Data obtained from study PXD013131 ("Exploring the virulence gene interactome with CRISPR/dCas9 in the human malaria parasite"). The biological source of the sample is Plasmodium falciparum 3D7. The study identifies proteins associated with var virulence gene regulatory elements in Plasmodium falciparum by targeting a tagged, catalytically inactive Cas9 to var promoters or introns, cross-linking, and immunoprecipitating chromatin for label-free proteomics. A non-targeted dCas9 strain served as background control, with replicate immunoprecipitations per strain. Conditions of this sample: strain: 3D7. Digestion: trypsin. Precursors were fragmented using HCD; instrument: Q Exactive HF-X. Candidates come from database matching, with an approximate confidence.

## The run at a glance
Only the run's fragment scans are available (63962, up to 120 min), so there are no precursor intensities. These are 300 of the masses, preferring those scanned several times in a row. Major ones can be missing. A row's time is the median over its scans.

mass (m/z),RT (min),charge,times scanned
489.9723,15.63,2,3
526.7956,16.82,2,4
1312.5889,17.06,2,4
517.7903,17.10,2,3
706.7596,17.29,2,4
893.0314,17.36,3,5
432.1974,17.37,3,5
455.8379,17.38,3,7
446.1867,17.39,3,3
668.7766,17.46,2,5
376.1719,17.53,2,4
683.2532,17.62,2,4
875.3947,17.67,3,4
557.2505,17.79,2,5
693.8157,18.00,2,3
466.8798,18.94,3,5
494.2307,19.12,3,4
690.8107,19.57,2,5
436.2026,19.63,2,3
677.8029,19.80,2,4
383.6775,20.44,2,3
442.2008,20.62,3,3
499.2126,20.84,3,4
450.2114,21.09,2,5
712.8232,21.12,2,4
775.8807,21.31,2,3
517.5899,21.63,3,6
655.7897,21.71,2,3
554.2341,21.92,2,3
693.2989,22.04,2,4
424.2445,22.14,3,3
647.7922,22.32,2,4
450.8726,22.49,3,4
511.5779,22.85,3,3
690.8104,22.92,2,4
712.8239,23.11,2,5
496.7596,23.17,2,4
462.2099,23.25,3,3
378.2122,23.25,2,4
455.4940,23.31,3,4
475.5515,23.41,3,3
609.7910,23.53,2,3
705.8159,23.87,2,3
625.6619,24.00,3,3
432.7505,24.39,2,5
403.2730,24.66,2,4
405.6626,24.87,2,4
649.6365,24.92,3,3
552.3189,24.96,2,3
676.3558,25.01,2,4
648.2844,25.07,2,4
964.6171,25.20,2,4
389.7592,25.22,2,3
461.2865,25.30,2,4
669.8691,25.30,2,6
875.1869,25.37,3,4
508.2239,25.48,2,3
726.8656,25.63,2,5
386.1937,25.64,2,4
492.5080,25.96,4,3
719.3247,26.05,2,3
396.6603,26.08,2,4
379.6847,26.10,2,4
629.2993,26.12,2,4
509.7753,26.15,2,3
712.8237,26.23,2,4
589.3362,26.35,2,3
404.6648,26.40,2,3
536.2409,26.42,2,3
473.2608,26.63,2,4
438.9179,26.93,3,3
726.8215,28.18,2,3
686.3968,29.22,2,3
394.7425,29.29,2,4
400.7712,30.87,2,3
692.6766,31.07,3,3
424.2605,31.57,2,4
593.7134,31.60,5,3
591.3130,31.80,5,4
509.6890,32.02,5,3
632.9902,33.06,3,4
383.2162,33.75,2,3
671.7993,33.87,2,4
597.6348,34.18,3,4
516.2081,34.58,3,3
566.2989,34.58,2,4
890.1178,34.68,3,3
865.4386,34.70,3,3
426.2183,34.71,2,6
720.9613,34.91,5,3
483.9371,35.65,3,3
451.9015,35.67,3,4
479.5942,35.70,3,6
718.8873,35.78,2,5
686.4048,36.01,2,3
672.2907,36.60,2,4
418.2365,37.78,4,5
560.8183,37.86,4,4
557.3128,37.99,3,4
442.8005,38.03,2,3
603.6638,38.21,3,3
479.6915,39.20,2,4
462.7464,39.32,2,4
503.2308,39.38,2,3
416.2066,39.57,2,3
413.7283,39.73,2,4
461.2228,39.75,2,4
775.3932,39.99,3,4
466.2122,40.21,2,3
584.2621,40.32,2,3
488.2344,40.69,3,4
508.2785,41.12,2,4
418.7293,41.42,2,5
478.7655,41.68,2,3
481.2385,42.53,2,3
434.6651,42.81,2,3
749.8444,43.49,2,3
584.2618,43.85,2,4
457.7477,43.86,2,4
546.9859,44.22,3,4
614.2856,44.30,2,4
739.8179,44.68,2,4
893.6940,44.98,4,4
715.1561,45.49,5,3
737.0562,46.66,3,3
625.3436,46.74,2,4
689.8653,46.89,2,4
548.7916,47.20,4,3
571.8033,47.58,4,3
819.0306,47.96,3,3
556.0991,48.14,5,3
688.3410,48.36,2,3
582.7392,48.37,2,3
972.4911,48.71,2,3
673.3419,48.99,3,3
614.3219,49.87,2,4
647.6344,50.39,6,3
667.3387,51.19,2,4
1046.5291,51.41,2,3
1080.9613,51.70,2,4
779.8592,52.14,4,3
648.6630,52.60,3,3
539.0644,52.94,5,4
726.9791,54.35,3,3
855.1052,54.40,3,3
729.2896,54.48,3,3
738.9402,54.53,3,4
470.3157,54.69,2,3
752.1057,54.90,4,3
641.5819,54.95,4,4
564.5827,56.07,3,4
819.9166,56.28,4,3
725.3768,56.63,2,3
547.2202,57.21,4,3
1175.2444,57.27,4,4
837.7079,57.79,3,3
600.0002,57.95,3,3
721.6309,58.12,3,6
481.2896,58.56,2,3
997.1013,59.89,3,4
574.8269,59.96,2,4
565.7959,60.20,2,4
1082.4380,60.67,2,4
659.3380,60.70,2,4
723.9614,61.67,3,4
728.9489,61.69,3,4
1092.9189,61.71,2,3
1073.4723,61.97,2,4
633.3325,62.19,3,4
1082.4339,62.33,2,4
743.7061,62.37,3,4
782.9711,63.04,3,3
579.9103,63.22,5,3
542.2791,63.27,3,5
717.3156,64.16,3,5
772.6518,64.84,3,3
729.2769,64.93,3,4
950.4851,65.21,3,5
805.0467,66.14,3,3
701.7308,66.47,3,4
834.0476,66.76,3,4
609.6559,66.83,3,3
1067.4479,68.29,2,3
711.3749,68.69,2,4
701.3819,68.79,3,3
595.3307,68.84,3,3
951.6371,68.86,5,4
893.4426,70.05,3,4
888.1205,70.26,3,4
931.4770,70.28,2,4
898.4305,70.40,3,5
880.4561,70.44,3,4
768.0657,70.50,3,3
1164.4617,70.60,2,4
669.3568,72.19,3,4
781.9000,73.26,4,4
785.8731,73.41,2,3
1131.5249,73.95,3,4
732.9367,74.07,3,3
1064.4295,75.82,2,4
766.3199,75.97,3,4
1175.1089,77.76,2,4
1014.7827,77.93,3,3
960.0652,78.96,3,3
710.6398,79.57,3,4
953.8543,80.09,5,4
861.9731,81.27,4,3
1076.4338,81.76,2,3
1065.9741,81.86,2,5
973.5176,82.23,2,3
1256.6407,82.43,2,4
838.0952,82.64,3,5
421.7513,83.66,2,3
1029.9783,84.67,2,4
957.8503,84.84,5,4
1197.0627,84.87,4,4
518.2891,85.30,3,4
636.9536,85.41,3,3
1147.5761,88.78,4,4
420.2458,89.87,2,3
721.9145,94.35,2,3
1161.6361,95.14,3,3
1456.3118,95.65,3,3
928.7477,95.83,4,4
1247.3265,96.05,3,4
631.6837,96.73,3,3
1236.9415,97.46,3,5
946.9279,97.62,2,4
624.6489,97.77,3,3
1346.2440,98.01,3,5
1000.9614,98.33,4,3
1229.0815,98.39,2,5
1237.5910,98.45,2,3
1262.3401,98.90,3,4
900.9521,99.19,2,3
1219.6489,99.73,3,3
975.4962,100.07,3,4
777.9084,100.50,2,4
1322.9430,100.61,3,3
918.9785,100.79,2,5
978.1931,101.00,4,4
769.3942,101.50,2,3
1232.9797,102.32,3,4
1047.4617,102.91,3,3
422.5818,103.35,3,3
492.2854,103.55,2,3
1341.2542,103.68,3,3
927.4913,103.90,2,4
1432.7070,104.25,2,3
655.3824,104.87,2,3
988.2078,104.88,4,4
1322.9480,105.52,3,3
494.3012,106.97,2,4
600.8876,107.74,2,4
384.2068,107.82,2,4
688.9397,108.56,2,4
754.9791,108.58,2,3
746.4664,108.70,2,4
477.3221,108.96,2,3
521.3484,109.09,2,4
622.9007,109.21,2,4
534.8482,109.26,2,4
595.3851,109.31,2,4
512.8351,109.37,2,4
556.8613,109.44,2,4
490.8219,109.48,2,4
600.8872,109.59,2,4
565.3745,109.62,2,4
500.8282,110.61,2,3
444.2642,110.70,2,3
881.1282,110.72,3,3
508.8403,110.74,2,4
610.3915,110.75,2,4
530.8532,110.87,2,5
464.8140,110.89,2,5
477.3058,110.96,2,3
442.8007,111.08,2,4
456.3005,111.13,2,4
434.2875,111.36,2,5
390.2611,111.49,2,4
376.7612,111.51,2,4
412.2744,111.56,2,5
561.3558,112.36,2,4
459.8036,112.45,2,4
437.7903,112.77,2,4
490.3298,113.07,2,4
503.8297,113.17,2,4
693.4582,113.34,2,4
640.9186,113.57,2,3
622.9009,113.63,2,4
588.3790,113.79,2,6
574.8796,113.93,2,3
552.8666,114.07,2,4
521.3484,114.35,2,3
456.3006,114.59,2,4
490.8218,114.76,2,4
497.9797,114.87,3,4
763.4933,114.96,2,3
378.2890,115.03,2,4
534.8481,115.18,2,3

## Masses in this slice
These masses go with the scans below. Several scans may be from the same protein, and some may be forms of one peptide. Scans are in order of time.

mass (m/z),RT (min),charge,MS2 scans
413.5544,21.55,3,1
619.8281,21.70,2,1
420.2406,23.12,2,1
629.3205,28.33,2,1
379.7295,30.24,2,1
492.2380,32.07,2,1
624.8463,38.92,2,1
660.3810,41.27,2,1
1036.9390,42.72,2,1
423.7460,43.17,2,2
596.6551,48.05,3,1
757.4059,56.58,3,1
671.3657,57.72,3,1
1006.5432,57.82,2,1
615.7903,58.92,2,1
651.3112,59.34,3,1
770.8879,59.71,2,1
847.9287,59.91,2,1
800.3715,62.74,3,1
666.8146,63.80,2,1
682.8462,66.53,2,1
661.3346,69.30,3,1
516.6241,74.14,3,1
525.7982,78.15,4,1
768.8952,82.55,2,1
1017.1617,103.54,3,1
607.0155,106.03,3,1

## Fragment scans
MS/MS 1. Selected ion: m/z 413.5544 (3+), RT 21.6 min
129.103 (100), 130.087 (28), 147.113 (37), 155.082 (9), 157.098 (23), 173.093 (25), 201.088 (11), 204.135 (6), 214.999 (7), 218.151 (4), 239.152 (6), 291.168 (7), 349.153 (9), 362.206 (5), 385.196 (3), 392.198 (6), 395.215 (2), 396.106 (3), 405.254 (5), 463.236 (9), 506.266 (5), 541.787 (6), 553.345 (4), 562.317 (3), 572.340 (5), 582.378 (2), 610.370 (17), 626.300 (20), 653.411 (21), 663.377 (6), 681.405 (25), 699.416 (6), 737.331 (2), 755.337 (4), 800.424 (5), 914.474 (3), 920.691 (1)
Explained peaks:
* 147.113 = y1
* 204.135 = y2
* 291.168 = y3
* 362.206 = y4
* 562.317 = y6
* 663.377 = y7
* 800.424 = y8
* 914.474 = y9
* 506.266 = y10^2
* 541.787 = y11^2
* 157.098 = b2
* 130.087 = y1-17
* 173.093 = y4-17^2
* 129.103 = a2
Ranked matches: {"GVAPNHTSLASGK": "firm"}
Source protein: 40S ribosomal protein S19 (PF3D7_0422400, Q8IFP2)

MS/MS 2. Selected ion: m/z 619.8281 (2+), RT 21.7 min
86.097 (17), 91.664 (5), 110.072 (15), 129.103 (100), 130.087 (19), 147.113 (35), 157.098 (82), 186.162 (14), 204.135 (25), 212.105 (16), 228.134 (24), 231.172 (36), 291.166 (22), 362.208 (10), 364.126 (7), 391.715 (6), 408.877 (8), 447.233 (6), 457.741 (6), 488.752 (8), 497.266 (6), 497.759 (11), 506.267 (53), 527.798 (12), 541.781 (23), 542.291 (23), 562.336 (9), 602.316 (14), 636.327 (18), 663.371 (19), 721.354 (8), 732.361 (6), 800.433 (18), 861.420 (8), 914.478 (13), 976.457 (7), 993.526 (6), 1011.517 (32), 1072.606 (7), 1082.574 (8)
Same neutral mass as scan 1, at another charge and at about the same time. The peaks in common include scan 1's y2, y3, y4, y7, y8, y9, y10^2 and y11^2.
Explained peaks:
* 147.113 = y1
* 204.135 = y2
* 291.166 = y3
* 362.208 = y4
* 663.371 = y7
* 800.433 = y8
* 914.478 = y9
* 457.741 = y9^2
* 1011.517 = y10
* 506.267 = y10^2
* 1082.574 = y11
* 541.781 = y11^2
* 157.098 = b2
* 228.134 = b3
* 130.087 = y1-17
* 391.715 = y8-18^2
* 993.526 = y10-18
* 497.266 = y10-18^2
* 497.759 = y10-17^2
* 129.103 = a2
* 212.105 = internal PN
* 86.097 = Imm-L/I
* 110.072 = Imm-H
Ranked matches: {"GVAPNHTSLASGK": "firm"}
Source protein: 40S ribosomal protein S19 (PF3D7_0422400, Q8IFP2)

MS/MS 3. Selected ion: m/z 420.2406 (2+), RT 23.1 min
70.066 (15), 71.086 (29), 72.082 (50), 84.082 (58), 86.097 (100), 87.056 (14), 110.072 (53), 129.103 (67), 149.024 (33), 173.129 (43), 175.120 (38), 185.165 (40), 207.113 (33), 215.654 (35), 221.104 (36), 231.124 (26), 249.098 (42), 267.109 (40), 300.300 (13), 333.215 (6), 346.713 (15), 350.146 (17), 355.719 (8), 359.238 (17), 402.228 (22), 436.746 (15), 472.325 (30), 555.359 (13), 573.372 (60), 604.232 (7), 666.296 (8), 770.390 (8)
Explained peaks:
* 175.120 = y1
* 359.238 = y3
* 472.325 = y4
* 573.372 = y5
* 355.719 = y6^2
* 267.109 = b2
* 555.359 = y5-18
* 346.713 = y6-18^2
* 249.098 = b2-18
* 350.146 = b3-18
* 86.097 = Imm-L/I
* 110.072 = Imm-H
Ranked matches: {"EHTLLAR": "firm"}
Source protein: Translation elongation factor EF-1, subunit alpha, putative (PF3D7_1123400, Q8IIC9)

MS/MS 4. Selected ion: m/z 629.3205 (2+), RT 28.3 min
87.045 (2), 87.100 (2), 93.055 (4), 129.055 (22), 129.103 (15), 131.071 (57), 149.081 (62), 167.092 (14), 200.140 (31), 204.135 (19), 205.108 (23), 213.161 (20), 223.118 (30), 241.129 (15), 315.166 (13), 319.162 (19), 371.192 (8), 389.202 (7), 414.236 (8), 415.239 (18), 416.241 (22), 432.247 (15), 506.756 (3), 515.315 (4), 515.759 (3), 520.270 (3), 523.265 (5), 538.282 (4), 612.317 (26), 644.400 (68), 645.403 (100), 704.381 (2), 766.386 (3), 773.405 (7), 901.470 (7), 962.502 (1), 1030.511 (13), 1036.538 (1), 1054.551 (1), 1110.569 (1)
Explained peaks:
* 523.265 = y4
* 773.405 = y6
* 901.470 = y7
* 1030.511 = y8
* 515.759 = y8^2
* 200.140 = a2
Ranked matches: {"NIEQIHNYAR": "good"}
Source protein: Phospholipid/glycerol acyltransferase domain-containing protein (PF3D7_1447700, Q8IKZ8)

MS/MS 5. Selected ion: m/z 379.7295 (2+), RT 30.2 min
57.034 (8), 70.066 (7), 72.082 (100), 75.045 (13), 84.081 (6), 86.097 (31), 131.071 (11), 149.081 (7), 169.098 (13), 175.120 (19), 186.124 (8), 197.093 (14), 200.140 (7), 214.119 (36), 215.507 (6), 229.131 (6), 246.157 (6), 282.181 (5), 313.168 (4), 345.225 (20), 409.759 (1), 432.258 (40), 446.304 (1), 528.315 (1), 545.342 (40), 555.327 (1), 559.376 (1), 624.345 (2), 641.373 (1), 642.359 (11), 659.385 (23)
Explained peaks:
* 175.120 = y1
* 246.157 = y2
* 345.225 = y3
* 432.258 = y4
* 545.342 = y5
* 659.385 = y6
* 214.119 = b2
* 229.131 = y2-17
* 528.315 = y5-17
* 641.373 = y6-18
* 642.359 = y6-17
* 197.093 = b2-17
* 186.124 = a2
* 72.082 = Imm-V
* 86.097 = Imm-L/I
Ranked matches: {"VNLSVAR": "firm"}
Source protein: 40S ribosomal protein S25 (PF3D7_1421200, Q8ILN8)

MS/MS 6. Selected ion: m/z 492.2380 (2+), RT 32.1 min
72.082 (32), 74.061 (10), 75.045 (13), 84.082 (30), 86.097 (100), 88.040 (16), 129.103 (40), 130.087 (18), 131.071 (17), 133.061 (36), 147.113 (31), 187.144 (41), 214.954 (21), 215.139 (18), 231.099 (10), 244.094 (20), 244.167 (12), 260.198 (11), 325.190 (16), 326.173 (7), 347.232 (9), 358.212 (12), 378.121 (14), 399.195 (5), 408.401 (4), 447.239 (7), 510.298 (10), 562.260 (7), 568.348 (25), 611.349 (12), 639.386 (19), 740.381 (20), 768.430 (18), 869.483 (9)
Explained peaks:
* 147.113 = y1
* 260.198 = y2
* 347.232 = y3
* 510.298 = y4
* 611.349 = y5
* 740.381 = y6
* 244.094 = b2
* 129.103 = y1-18
* 130.087 = y1-17
* 88.040 = a1
* 74.061 = Imm-T
* 84.082 = Imm-K-17
* 86.097 = Imm-L/I
Ranked matches: {"DQETYSLK": "firm"}
Source protein: Hexokinase (HK, Q02155)

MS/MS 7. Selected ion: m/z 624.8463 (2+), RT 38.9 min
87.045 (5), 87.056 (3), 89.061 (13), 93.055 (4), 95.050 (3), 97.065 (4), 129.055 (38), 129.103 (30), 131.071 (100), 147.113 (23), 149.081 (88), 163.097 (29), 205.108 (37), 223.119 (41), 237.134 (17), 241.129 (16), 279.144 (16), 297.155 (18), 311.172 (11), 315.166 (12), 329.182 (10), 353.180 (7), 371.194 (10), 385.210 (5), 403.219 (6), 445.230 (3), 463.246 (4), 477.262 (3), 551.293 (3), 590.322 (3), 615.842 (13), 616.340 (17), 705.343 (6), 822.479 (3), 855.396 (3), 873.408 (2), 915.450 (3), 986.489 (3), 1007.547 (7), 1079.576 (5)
Explained peaks:
* 147.113 = y1
* 1007.547 = y8
* 371.194 = b3
* 129.103 = y1-18
* 353.180 = b3-18
* 873.408 = b7-17
* 986.489 = b8-17
* 615.842 = precursor-18^2
* 616.340 = precursor-17^2
Ranked matches: {"QLEDEKFIVK": "tentative"}
Source protein: 26S protease regulatory subunit 10B, putative (PF3D7_1306400, Q8IEQ1), if the peptide is right

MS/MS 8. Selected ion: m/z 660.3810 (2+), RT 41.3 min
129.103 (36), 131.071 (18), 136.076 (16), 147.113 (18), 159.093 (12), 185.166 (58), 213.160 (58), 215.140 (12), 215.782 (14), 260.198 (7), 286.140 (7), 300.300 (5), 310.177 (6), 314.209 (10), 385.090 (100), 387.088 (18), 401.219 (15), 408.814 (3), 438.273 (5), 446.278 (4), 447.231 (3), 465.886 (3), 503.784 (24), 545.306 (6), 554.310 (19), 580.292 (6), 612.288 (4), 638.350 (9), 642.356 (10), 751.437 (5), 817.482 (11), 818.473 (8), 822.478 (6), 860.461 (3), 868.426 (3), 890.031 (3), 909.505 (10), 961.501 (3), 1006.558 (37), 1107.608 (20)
Explained peaks:
* 147.113 = y1
* 310.177 = y2
* 438.273 = y3
* 638.350 = y5
* 751.437 = y6
* 822.478 = y7
* 909.505 = y8
* 1006.558 = y9
* 503.784 = y9^2
* 1107.608 = y10
* 554.310 = y10^2
* 213.160 = b2
* 314.209 = b3
* 129.103 = y1-18
* 545.306 = y10-18^2
* 185.166 = a2
* 215.140 = internal IT
* 286.140 = internal TPS
* 136.076 = Imm-Y
Ranked matches: {"VITPSAIAEKYK": "firm"}
Source protein: 40S ribosomal protein S25 (PF3D7_1421200, Q8ILN8)

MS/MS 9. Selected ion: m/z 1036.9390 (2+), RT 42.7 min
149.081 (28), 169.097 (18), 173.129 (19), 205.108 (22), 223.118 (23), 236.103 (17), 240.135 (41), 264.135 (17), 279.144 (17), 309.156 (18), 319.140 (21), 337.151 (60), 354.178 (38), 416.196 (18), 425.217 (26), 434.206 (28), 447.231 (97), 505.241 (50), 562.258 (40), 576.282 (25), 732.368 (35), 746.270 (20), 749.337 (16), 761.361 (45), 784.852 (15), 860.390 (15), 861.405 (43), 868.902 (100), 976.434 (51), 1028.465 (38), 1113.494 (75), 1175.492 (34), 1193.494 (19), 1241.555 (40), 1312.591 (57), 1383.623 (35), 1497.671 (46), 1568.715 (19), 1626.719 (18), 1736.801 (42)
Explained peaks: none made
Ranked matches: unassigned

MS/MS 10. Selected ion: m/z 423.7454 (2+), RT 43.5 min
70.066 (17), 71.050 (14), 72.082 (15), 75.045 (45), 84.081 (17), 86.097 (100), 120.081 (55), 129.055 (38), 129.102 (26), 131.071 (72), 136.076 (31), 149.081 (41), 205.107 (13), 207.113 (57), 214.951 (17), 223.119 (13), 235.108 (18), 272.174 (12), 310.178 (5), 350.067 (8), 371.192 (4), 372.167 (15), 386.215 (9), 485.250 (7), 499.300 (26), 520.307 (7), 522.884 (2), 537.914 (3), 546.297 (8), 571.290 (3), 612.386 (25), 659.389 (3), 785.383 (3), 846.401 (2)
Explained peaks:
* 272.174 = y2
* 386.215 = y3
* 499.300 = y4
* 612.386 = y5
* 235.108 = b2
* 207.113 = a2
* 70.066 = Imm-P
* 86.097 = Imm-L/I
* 120.081 = Imm-F
Ranked matches: {"SFIINPR": "good"}
Source protein: Triose or hexose phosphate/phosphate translocator, putative (PF3D7_1218400, Q8I5M4)

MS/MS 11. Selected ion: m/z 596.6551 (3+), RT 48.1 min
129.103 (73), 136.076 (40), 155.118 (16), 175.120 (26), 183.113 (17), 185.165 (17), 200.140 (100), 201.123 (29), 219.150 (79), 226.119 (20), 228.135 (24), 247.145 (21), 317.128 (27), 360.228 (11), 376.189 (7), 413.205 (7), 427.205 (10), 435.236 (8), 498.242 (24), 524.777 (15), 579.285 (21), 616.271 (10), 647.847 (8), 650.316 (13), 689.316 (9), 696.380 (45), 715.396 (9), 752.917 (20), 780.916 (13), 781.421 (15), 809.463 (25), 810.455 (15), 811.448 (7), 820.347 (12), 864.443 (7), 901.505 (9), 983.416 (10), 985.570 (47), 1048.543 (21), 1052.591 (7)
Explained peaks:
* 360.228 = y3
* 985.570 = y10
* 715.396 = y14^2
* 780.916 = y15^2
* 228.135 = b2
* 129.103 = y1-18
* 200.140 = a2
* 317.128 = internal MGQ
* 781.421 = y15^2 13C
Ranked matches: {"NIMGQMKPTGGTLVNVK": "good"}
Source protein: Phospholipid/glycerol acyltransferase domain-containing protein (PF3D7_1447700, Q8IKZ8)
Another precursor seems to contribute: FVEFNKDPLNQDKIVVAHDR [z=4] - y1 175.120, b2 247.145, b3 376.189, y3 427.205, y4 498.242, y6 696.380, y7 809.463, y9 1052.591

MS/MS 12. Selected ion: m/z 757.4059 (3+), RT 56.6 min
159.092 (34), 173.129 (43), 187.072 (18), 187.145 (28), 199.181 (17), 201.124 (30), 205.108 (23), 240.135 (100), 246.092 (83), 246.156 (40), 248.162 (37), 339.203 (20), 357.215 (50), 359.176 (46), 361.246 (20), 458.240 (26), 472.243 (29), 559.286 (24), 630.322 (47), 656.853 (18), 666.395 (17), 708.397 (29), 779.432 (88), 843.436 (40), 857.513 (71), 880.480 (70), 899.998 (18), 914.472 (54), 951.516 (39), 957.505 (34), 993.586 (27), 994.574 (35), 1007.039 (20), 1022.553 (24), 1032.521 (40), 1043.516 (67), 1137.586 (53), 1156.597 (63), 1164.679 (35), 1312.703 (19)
Explained peaks:
* 248.162 = y2
* 361.246 = y3
* 857.513 = y8
* 994.574 = y9
* 1164.679 = y11
* 899.998 = y17^2
* 957.505 = y18^2
* 1007.039 = y19^2
* 357.215 = b3
* 472.243 = b4
* 240.135 = b2-18
* 339.203 = b3-18
Ranked matches: {"EKVN(+0.98)GESTFIGIHPSNVVLTK": "good"}
Source protein: 60S ribosomal protein L26, putative (PF3D7_0312800, O77364)

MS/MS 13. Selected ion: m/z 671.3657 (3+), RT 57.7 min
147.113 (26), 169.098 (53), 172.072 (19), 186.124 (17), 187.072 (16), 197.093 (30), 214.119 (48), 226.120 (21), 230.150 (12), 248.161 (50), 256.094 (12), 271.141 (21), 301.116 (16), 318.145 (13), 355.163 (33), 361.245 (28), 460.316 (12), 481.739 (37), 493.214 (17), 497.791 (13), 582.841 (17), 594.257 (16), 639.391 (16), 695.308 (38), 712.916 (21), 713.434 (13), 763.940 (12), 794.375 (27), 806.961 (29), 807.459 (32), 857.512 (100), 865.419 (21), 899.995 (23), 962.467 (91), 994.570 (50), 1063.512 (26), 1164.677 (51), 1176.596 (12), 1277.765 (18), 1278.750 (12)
Compared with scan 12, the neutral mass is about 258.12 Da lighter. The peaks in common include that scan's y2, y3, y8, y9, y11 and y17^2. Moved by the same mass: that scan's b4 to 214.119 (b2 here).
Explained peaks:
* 147.113 = y1
* 248.161 = y2
* 361.245 = y3
* 460.316 = y4
* 857.512 = y8
* 994.570 = y9
* 497.791 = y9^2
* 1164.677 = y11
* 582.841 = y11^2
* 1277.765 = y12
* 639.391 = y12^2
* 712.916 = y13^2
* 806.961 = y15^2
* 899.995 = y17^2
* 214.119 = b2
* 271.141 = b3
* 230.150 = y2-18
* 197.093 = b2-17
* 186.124 = a2
* 172.072 = internal NG
* 187.072 = internal GE
* 301.116 = internal NGE
* 807.459 = y15^2 13C
Ranked matches: {"VNGESTFIGIHPSNVVLTK": "firm"}
Source protein: 60S ribosomal protein L26, putative (PF3D7_0312800, O77364)

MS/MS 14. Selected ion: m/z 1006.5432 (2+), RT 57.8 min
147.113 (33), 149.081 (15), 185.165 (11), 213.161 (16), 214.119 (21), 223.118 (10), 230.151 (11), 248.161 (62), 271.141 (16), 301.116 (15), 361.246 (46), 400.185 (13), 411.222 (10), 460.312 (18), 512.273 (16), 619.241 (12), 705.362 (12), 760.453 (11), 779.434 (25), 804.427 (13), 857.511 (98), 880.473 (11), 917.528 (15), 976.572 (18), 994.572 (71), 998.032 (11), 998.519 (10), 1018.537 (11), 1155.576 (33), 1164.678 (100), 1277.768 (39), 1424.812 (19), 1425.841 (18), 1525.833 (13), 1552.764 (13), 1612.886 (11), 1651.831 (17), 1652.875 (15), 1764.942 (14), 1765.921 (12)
The same neutral mass as scan 13, at another charge and at about the same time. Recurring here: scan 13's y1, y2, y3, y4, y8, y9, y11 and y12.
Explained peaks:
* 147.113 = y1
* 248.161 = y2
* 361.246 = y3
* 460.312 = y4
* 760.453 = y7
* 857.511 = y8
* 994.572 = y9
* 1164.678 = y11
* 1277.768 = y12
* 1424.812 = y13
* 1612.886 = y15
* 214.119 = b2
* 271.141 = b3
* 400.185 = b4
* 1018.537 = b10
* 1155.576 = b11
* 1552.764 = b15
* 1651.831 = b16
* 1764.942 = b17
* 230.151 = y2-18
* 976.572 = y9-18
* 998.032 = precursor-17^2
* 185.165 = internal VL-28
* 213.161 = internal VL
* 301.116 = internal NGE
Ranked matches: {"VNGESTFIGIHPSNVVLTK": "firm"}
Source protein: 60S ribosomal protein L26, putative (PF3D7_0312800, O77364)

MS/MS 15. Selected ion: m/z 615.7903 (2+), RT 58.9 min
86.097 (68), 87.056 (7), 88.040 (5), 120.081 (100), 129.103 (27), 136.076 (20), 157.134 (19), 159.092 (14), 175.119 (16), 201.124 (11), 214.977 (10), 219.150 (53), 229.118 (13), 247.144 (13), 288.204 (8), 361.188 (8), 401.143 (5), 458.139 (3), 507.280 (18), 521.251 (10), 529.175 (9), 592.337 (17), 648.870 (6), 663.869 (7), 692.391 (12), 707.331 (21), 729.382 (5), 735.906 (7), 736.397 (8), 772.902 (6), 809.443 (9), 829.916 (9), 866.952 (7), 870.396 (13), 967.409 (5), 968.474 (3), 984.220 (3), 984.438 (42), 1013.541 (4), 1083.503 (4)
Explained peaks:
* 175.119 = y1
* 521.251 = y4
* 707.331 = y5
* 870.396 = y6
* 984.438 = y7
* 1083.503 = y8
* 247.144 = b2
* 361.188 = b3
* 967.409 = y7-17
* 219.150 = a2
* 87.056 = Imm-N
* 120.081 = Imm-F
* 136.076 = Imm-Y
* 159.092 = Imm-W
Ranked matches: {"FVNYWNMTR": "firm"}
Source protein: Phospholipid/glycerol acyltransferase domain-containing protein (PF3D7_1447700, Q8IKZ8)

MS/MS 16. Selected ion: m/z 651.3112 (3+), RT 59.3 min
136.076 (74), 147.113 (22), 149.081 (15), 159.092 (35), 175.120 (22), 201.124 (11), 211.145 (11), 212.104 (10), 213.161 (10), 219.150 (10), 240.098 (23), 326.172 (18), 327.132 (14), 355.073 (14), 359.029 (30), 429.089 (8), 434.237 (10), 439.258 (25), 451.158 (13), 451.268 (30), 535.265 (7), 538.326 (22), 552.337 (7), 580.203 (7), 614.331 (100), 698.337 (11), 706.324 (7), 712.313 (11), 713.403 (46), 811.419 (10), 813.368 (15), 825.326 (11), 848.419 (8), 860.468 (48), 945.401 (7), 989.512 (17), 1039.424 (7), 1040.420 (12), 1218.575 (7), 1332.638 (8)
Explained peaks:
* 175.120 = y1
* 451.268 = y3
* 614.331 = y4
* 713.403 = y5
* 860.468 = y6
* 989.512 = y7
* 1218.575 = y9
* 1332.638 = y10
* 434.237 = y3-17
* 240.098 = b2-18
* 327.132 = b3-18
* 945.401 = b8-18
* 136.076 = Imm-Y
Ranked matches: {"EQSFKNNDEFVYYLR": "firm"}
Source protein: Phospholipid/glycerol acyltransferase domain-containing protein (PF3D7_1447700, Q8IKZ8)

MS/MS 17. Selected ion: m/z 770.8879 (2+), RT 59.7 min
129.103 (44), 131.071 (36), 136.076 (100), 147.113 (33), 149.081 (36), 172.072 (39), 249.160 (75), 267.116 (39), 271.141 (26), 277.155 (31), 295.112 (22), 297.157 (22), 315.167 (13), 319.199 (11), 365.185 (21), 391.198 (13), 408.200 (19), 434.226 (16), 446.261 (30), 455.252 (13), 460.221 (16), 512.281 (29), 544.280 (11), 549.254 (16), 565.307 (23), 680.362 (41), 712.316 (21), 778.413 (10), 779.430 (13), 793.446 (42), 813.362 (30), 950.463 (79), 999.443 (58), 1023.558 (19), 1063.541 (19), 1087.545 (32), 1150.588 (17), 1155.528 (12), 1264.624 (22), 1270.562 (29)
Explained peaks:
* 147.113 = y1
* 365.185 = y3
* 565.307 = y5
* 778.413 = y7
* 950.463 = y9
* 1063.541 = y10
* 1150.588 = y11
* 1264.624 = y12
* 277.155 = b2
* 391.198 = b3
* 129.103 = y1-18
* 460.221 = b4-18
* 249.160 = a2
* 297.157 = internal LNS-18
* 315.167 = internal LNS
* 136.076 = Imm-Y
Ranked matches: {"YLNSIGDNVSISMK": "firm"}
Source protein: Proliferating cell nuclear antigen 2 (PCNA2, Q7KQJ9)

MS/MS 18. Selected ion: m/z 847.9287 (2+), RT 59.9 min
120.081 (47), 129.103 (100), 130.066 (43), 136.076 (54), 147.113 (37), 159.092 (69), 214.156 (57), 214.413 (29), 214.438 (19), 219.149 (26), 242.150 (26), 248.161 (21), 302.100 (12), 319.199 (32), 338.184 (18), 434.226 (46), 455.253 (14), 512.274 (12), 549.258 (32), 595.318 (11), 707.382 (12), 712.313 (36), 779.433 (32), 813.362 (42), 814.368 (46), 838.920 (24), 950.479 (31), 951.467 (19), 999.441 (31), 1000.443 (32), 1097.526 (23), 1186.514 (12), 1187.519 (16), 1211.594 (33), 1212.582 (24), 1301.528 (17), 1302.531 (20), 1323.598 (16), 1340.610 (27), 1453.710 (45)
Explained peaks:
* 338.184 = y2
* 707.382 = y5
* 950.479 = y7
* 1097.526 = y8
* 1211.594 = y9
* 1340.610 = y10
* 1453.710 = y11
* 242.150 = b2
* 1323.598 = y10-17
* 214.156 = a2
* 838.920 = precursor-18^2
* 120.081 = Imm-F
* 136.076 = Imm-Y
Ranked matches: {"QILENFNEQQIYR": "firm"}
Source protein: Bifunctional glucose-6-phosphate 1-dehydrogenase/6-phosphogluconolactonase (GluPho, Q8IKU0)

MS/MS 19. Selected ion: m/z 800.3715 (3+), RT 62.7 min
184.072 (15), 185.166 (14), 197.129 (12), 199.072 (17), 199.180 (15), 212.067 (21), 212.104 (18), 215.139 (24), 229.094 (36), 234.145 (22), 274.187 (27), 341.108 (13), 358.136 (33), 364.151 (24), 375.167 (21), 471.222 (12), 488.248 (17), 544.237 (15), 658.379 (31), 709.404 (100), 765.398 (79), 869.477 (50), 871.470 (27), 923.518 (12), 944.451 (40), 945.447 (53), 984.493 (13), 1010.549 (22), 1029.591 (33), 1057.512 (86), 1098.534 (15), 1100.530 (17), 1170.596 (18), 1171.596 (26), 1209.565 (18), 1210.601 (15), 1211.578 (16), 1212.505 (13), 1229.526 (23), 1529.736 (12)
Explained peaks:
* 765.398 = y6
* 1057.512 = y8
* 1170.596 = y9
* 229.094 = b2
* 358.136 = b3
* 471.222 = b4
* 1229.526 = b10
* 488.248 = y4-17
* 212.067 = b2-17
* 341.108 = b3-17
* 1212.505 = b10-17
* 375.167 = internal PYN
Ranked matches: {"NNEITNHYDQIYEPYNIMK": "good"}
Source protein: Calcium/calmodulin-dependent protein kinase, putative (PF3D7_0715300, A0A143ZZT8)

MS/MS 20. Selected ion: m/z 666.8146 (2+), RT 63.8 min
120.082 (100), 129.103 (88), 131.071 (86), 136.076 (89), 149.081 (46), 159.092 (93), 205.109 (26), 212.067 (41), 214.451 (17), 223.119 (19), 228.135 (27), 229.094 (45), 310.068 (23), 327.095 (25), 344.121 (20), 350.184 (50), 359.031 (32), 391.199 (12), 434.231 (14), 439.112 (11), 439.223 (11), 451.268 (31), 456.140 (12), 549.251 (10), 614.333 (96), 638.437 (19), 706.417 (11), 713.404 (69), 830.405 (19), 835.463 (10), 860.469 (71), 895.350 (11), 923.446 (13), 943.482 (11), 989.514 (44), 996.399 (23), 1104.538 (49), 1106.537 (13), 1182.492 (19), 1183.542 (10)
Relative to scan 16, the neutral mass is about 619.30 Da lighter. The peaks in common include that scan's y3, y4, y5, y6 and y7.
Explained peaks:
* 451.268 = y3
* 614.333 = y4
* 713.404 = y5
* 860.469 = y6
* 989.514 = y7
* 1104.538 = y8
* 229.094 = b2
* 344.121 = b3
* 212.067 = b2-17
* 327.095 = b3-17
* 456.140 = b4-17
* 120.082 = Imm-F
* 136.076 = Imm-Y
Ranked matches: {"NNDEFVYYLR": "firm"}
Source protein: Phospholipid/glycerol acyltransferase domain-containing protein (PF3D7_1447700, Q8IKZ8)

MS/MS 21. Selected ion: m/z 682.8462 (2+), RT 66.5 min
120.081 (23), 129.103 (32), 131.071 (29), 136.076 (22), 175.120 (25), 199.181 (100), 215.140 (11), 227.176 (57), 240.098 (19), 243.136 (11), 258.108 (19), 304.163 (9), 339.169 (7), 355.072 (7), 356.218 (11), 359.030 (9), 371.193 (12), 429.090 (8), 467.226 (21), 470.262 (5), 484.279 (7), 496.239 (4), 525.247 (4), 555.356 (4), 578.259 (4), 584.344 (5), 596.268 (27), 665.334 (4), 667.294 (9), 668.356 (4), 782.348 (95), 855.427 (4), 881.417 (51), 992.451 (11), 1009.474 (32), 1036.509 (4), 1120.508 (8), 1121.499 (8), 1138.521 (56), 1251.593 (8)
Explained peaks:
* 175.120 = y1
* 304.163 = y2
* 467.226 = y3
* 596.268 = y4
* 782.348 = y5
* 881.417 = y6
* 1009.474 = y7
* 1138.521 = y8
* 1251.593 = y9
* 227.176 = b2
* 356.218 = b3
* 484.279 = b4
* 578.259 = y4-18
* 992.451 = y7-17
* 496.239 = y7-18^2
* 1120.508 = y8-18
* 1121.499 = y8-17
* 199.181 = a2
* 215.140 = internal LE-28
* 240.098 = internal EQ-18
* 243.136 = internal LE
* 258.108 = internal EQ
* 371.193 = internal LEQ
* 470.262 = internal LEQV
* 136.076 = Imm-Y
Ranked matches: {"LLEQVWEYER": "firm"}
Source protein: EF-hand calcium-binding domain-containing protein, putative (PF3D7_1463900, Q8IKJ8)

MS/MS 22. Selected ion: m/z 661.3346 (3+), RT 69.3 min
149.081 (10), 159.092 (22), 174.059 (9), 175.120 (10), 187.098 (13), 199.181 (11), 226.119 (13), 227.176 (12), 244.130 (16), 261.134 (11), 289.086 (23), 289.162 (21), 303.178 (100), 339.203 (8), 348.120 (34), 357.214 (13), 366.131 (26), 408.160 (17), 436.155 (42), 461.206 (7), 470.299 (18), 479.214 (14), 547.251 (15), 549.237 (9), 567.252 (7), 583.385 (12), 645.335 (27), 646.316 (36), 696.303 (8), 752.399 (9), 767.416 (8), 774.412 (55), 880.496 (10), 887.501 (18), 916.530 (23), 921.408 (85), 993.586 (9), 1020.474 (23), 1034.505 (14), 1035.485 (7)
Explained peaks:
* 175.120 = y1
* 289.162 = y2
* 567.252 = y4
* 696.303 = y5
* 921.408 = y7
* 461.206 = y7^2
* 1034.505 = y8
* 752.399 = y12^2
* 366.131 = b3
* 479.214 = b4
* 549.237 = y4-18
* 348.120 = b3-18
* 339.203 = internal LPQ
* 357.214 = internal IDK
* 470.299 = internal IIDK
Ranked matches: {"DSYLIIDKLPQEYDNR": "firm"}
Source protein: 26S protease regulatory subunit 6A, putative (PF3D7_1130400, Q8II60)

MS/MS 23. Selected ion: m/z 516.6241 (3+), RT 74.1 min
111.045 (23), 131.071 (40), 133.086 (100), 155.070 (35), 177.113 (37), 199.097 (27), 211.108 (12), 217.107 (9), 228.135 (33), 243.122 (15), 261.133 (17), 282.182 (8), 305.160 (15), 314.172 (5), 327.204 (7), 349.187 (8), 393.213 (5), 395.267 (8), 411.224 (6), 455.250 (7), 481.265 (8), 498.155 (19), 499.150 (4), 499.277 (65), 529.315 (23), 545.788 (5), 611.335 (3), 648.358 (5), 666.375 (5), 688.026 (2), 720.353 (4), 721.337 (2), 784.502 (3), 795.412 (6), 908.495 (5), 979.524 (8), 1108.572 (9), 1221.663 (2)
Explained peaks:
* 529.315 = y4
* 666.375 = y5
* 795.412 = y6
* 908.495 = y7
* 979.524 = y8
* 1108.572 = y9
* 1221.663 = y10
* 611.335 = y10^2
* 228.135 = b2
* 327.204 = b3
* 481.265 = y8-18^2
* 545.788 = y9-18^2
* 211.108 = b2-17
* 314.172 = internal IEA
Ranked matches: {"LNVIEAIEHPWVK": "firm"}
Source protein: Calcium/calmodulin-dependent protein kinase, putative (PF3D7_0715300, A0A143ZZT8)

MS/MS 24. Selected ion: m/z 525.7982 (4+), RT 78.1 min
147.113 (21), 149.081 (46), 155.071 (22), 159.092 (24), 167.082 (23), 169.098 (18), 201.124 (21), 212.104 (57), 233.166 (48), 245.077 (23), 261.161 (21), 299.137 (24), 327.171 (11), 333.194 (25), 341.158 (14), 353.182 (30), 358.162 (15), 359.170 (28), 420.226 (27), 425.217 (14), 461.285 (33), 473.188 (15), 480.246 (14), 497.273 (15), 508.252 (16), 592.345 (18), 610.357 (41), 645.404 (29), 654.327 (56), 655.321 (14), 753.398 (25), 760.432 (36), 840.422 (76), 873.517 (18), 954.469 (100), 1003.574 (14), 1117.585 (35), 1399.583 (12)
Explained peaks:
* 461.285 = y4
* 645.404 = y6
* 760.432 = y7
* 873.517 = y8
* 1117.585 = y10
* 497.273 = b5
* 610.357 = b6
* 480.246 = b5-17
* 592.345 = b6-18
* 358.162 = internal IDE
* 473.188 = internal DELD
Ranked matches: {"EKAPAIIFIDELDAIGTKR": "good"}
Source protein: 26S protease regulatory subunit 6A, putative (PF3D7_1130400, Q8II60)

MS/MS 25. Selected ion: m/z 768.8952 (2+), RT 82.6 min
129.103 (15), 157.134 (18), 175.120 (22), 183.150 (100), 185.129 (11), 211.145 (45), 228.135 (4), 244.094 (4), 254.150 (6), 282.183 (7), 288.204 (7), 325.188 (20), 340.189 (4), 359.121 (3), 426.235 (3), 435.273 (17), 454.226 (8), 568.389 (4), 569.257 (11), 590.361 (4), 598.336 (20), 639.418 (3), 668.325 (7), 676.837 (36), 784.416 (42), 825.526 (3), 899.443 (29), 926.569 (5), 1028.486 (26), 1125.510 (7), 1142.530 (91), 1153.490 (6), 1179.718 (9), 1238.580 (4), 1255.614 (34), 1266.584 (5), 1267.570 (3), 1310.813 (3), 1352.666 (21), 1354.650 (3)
Explained peaks:
* 175.120 = y1
* 288.204 = y2
* 435.273 = y3
* 598.336 = y4
* 784.416 = y5
* 899.443 = y6
* 1028.486 = y7
* 1142.530 = y8
* 1255.614 = y9
* 1352.666 = y10
* 676.837 = y10^2
* 185.129 = b2
* 282.183 = b3
* 1125.510 = y8-17
* 1238.580 = y9-17
* 668.325 = y10-17^2
* 157.134 = a2
* 183.150 = internal PL-28
* 211.145 = internal PL
* 228.135 = internal LN
* 244.094 = internal NE
* 325.188 = internal PLN
* 359.121 = internal NED
* 569.257 = internal PLNED
Ranked matches: {"LAPLNEDWYFIR": "firm"}
Source protein: 40S ribosomal protein S19 (PF3D7_0422400, Q8IFP2)

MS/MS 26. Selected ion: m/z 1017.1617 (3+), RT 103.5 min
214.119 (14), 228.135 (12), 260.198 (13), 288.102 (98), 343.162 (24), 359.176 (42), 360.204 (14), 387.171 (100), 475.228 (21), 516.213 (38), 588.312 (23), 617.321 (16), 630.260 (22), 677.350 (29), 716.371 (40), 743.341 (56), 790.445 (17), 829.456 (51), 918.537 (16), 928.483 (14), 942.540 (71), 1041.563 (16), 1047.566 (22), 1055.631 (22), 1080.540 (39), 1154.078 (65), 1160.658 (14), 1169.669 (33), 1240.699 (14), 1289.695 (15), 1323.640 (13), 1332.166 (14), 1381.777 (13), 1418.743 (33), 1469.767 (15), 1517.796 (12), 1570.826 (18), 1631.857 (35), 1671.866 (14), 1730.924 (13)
Explained peaks:
* 260.198 = y2
* 677.350 = y6
* 918.537 = y8
* 1047.566 = y9
* 1160.658 = y10
* 1289.695 = y11
* 1418.743 = y12
* 1517.796 = y13
* 1631.857 = y14
* 1730.924 = y15
* 1080.540 = y19^2
* 1154.078 = y20^2
* 1332.166 = y23^2
* 288.102 = b2
* 387.171 = b3
* 516.213 = b4
* 630.260 = b5
* 743.341 = b6
* 1323.640 = y23-17^2
* 359.176 = a3
* 214.119 = internal NV
* 228.135 = internal NI
* 343.162 = internal NVE
Ranked matches: {"(+42.01)-MNVENIFGNEEVNVEEIEKLSNSEIK": "firm"}
Source protein: 26S protease regulatory subunit 6A, putative (PF3D7_1130400, Q8II60)

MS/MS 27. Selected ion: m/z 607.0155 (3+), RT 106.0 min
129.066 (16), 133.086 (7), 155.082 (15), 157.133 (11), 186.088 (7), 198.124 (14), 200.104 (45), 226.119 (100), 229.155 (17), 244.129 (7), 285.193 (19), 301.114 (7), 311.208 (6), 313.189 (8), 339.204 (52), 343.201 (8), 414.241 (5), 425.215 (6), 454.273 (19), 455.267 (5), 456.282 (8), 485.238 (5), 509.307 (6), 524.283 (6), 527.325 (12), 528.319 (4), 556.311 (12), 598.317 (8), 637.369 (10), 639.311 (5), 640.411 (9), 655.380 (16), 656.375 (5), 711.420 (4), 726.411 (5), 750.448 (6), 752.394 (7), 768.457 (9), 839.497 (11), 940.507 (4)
Explained peaks:
* 229.155 = y2
* 454.273 = y4
* 129.066 = b2
* 200.104 = b3
* 313.189 = b4
* 414.241 = b5
* 556.311 = b7
* 655.380 = b8
* 768.457 = b9
* 839.497 = b10
* 339.204 = y3-18
* 637.369 = b8-18
* 750.448 = b9-18
* 285.193 = a4
* 528.319 = a7
* 226.119 = internal TAA-18
* 244.129 = internal TAA
* 301.114 = internal NAD
* 343.201 = internal TAAV
Ranked matches: {"GAAITAAVIALNADIPQLP": "firm"}
Source protein: Hexokinase (HK, Q02155)

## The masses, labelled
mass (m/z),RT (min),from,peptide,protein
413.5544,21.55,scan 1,GVAPNHTSLASGK,40S ribosomal protein S19 (Q8IFP2)
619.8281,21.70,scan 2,GVAPNHTSLASGK,40S ribosomal protein S19 (Q8IFP2)
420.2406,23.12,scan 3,EHTLLAR,"Translation elongation factor EF-1, subunit alpha, putative (Q8IIC9)"
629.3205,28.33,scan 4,NIEQIHNYAR,Phospholipid/glycerol acyltransferase domain-containing protein (Q8IKZ8)
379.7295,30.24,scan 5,VNLSVAR,40S ribosomal protein S25 (Q8ILN8)
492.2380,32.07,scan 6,DQETYSLK,HK
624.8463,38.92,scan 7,QLEDEKFIVK (only a guess),"26S protease regulatory subunit 10B, putative (Q8IEQ1), if the peptide is right"
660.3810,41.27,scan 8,VITPSAIAEKYK,40S ribosomal protein S25 (Q8ILN8)
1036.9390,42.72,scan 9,unlabelled,-
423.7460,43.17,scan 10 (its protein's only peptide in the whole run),SFIINPR,"Triose or hexose phosphate/phosphate translocator, putative (Q8I5M4) (rests on one peptide)"
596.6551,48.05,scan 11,NIMGQMKPTGGTLVNVK,Phospholipid/glycerol acyltransferase domain-containing protein (Q8IKZ8)
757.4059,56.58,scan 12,EKVN(+0.98)GESTFIGIHPSNVVLTK,"60S ribosomal protein L26, putative (O77364)"
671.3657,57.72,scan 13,VNGESTFIGIHPSNVVLTK,"60S ribosomal protein L26, putative (O77364)"
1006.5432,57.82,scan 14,VNGESTFIGIHPSNVVLTK,"60S ribosomal protein L26, putative (O77364)"
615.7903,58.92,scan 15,FVNYWNMTR,Phospholipid/glycerol acyltransferase domain-containing protein (Q8IKZ8)
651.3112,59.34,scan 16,EQSFKNNDEFVYYLR,Phospholipid/glycerol acyltransferase domain-containing protein (Q8IKZ8)
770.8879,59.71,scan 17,YLNSIGDNVSISMK,PCNA2
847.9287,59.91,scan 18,QILENFNEQQIYR,GluPho
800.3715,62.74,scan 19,NNEITNHYDQIYEPYNIMK,"Calcium/calmodulin-dependent protein kinase, putative (A0A143ZZT8)"
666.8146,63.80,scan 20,NNDEFVYYLR,Phospholipid/glycerol acyltransferase domain-containing protein (Q8IKZ8)
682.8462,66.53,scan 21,LLEQVWEYER,"EF-hand calcium-binding domain-containing protein, putative (Q8IKJ8)"
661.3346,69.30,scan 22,DSYLIIDKLPQEYDNR,"26S protease regulatory subunit 6A, putative (Q8II60)"
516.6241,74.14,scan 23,LNVIEAIEHPWVK,"Calcium/calmodulin-dependent protein kinase, putative (A0A143ZZT8)"
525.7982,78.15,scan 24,EKAPAIIFIDELDAIGTKR,"26S protease regulatory subunit 6A, putative (Q8II60)"
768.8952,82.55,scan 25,LAPLNEDWYFIR,40S ribosomal protein S19 (Q8IFP2)
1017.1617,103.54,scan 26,(+42.01)-MNVENIFGNEEVNVEEIEKLSNSEIK,"26S protease regulatory subunit 6A, putative (Q8II60)"
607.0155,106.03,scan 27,GAAITAAVIALNADIPQLP,HK

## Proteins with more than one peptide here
- Scans 1, 2 and 25: 2 peptides of 40S ribosomal protein S19 (PF3D7_0422400, Q8IFP2). These scans cover residues 68-79 and 109-121 of its 170 residues.
- Scans 4, 11, 15, 16 and 20: 5 peptides of Phospholipid/glycerol acyltransferase domain-containing protein (PF3D7_1447700, Q8IKZ8). These scans cover residues 181-190, 291-322 and 329-337 of its 342 residues.
- Scans 5 and 8: 2 peptides of 40S ribosomal protein S25 (PF3D7_1421200, Q8ILN8). These scans cover residues 58-76 of its 105 residues.
- Scans 6 and 27: 2 peptides of Hexokinase (HK, Q02155). These scans cover residues 124-131 and 475-493 of its 493 residues.
- Scans 12, 13 and 14: 2 peptides of 60S ribosomal protein L26, putative (PF3D7_0312800, O77364). These scans cover residues 87-107 of its 126 residues.
- Scans 19 and 23: 2 peptides of Calcium/calmodulin-dependent protein kinase, putative (PF3D7_0715300, A0A143ZZT8). These scans cover residues 208-226 and 499-511 of its 517 residues.
- Scans 22, 24 and 26: 3 peptides of 26S protease regulatory subunit 6A, putative (PF3D7_1130400, Q8II60). These scans cover residues 1-26, 156-171 and 277-295 of its 439 residues.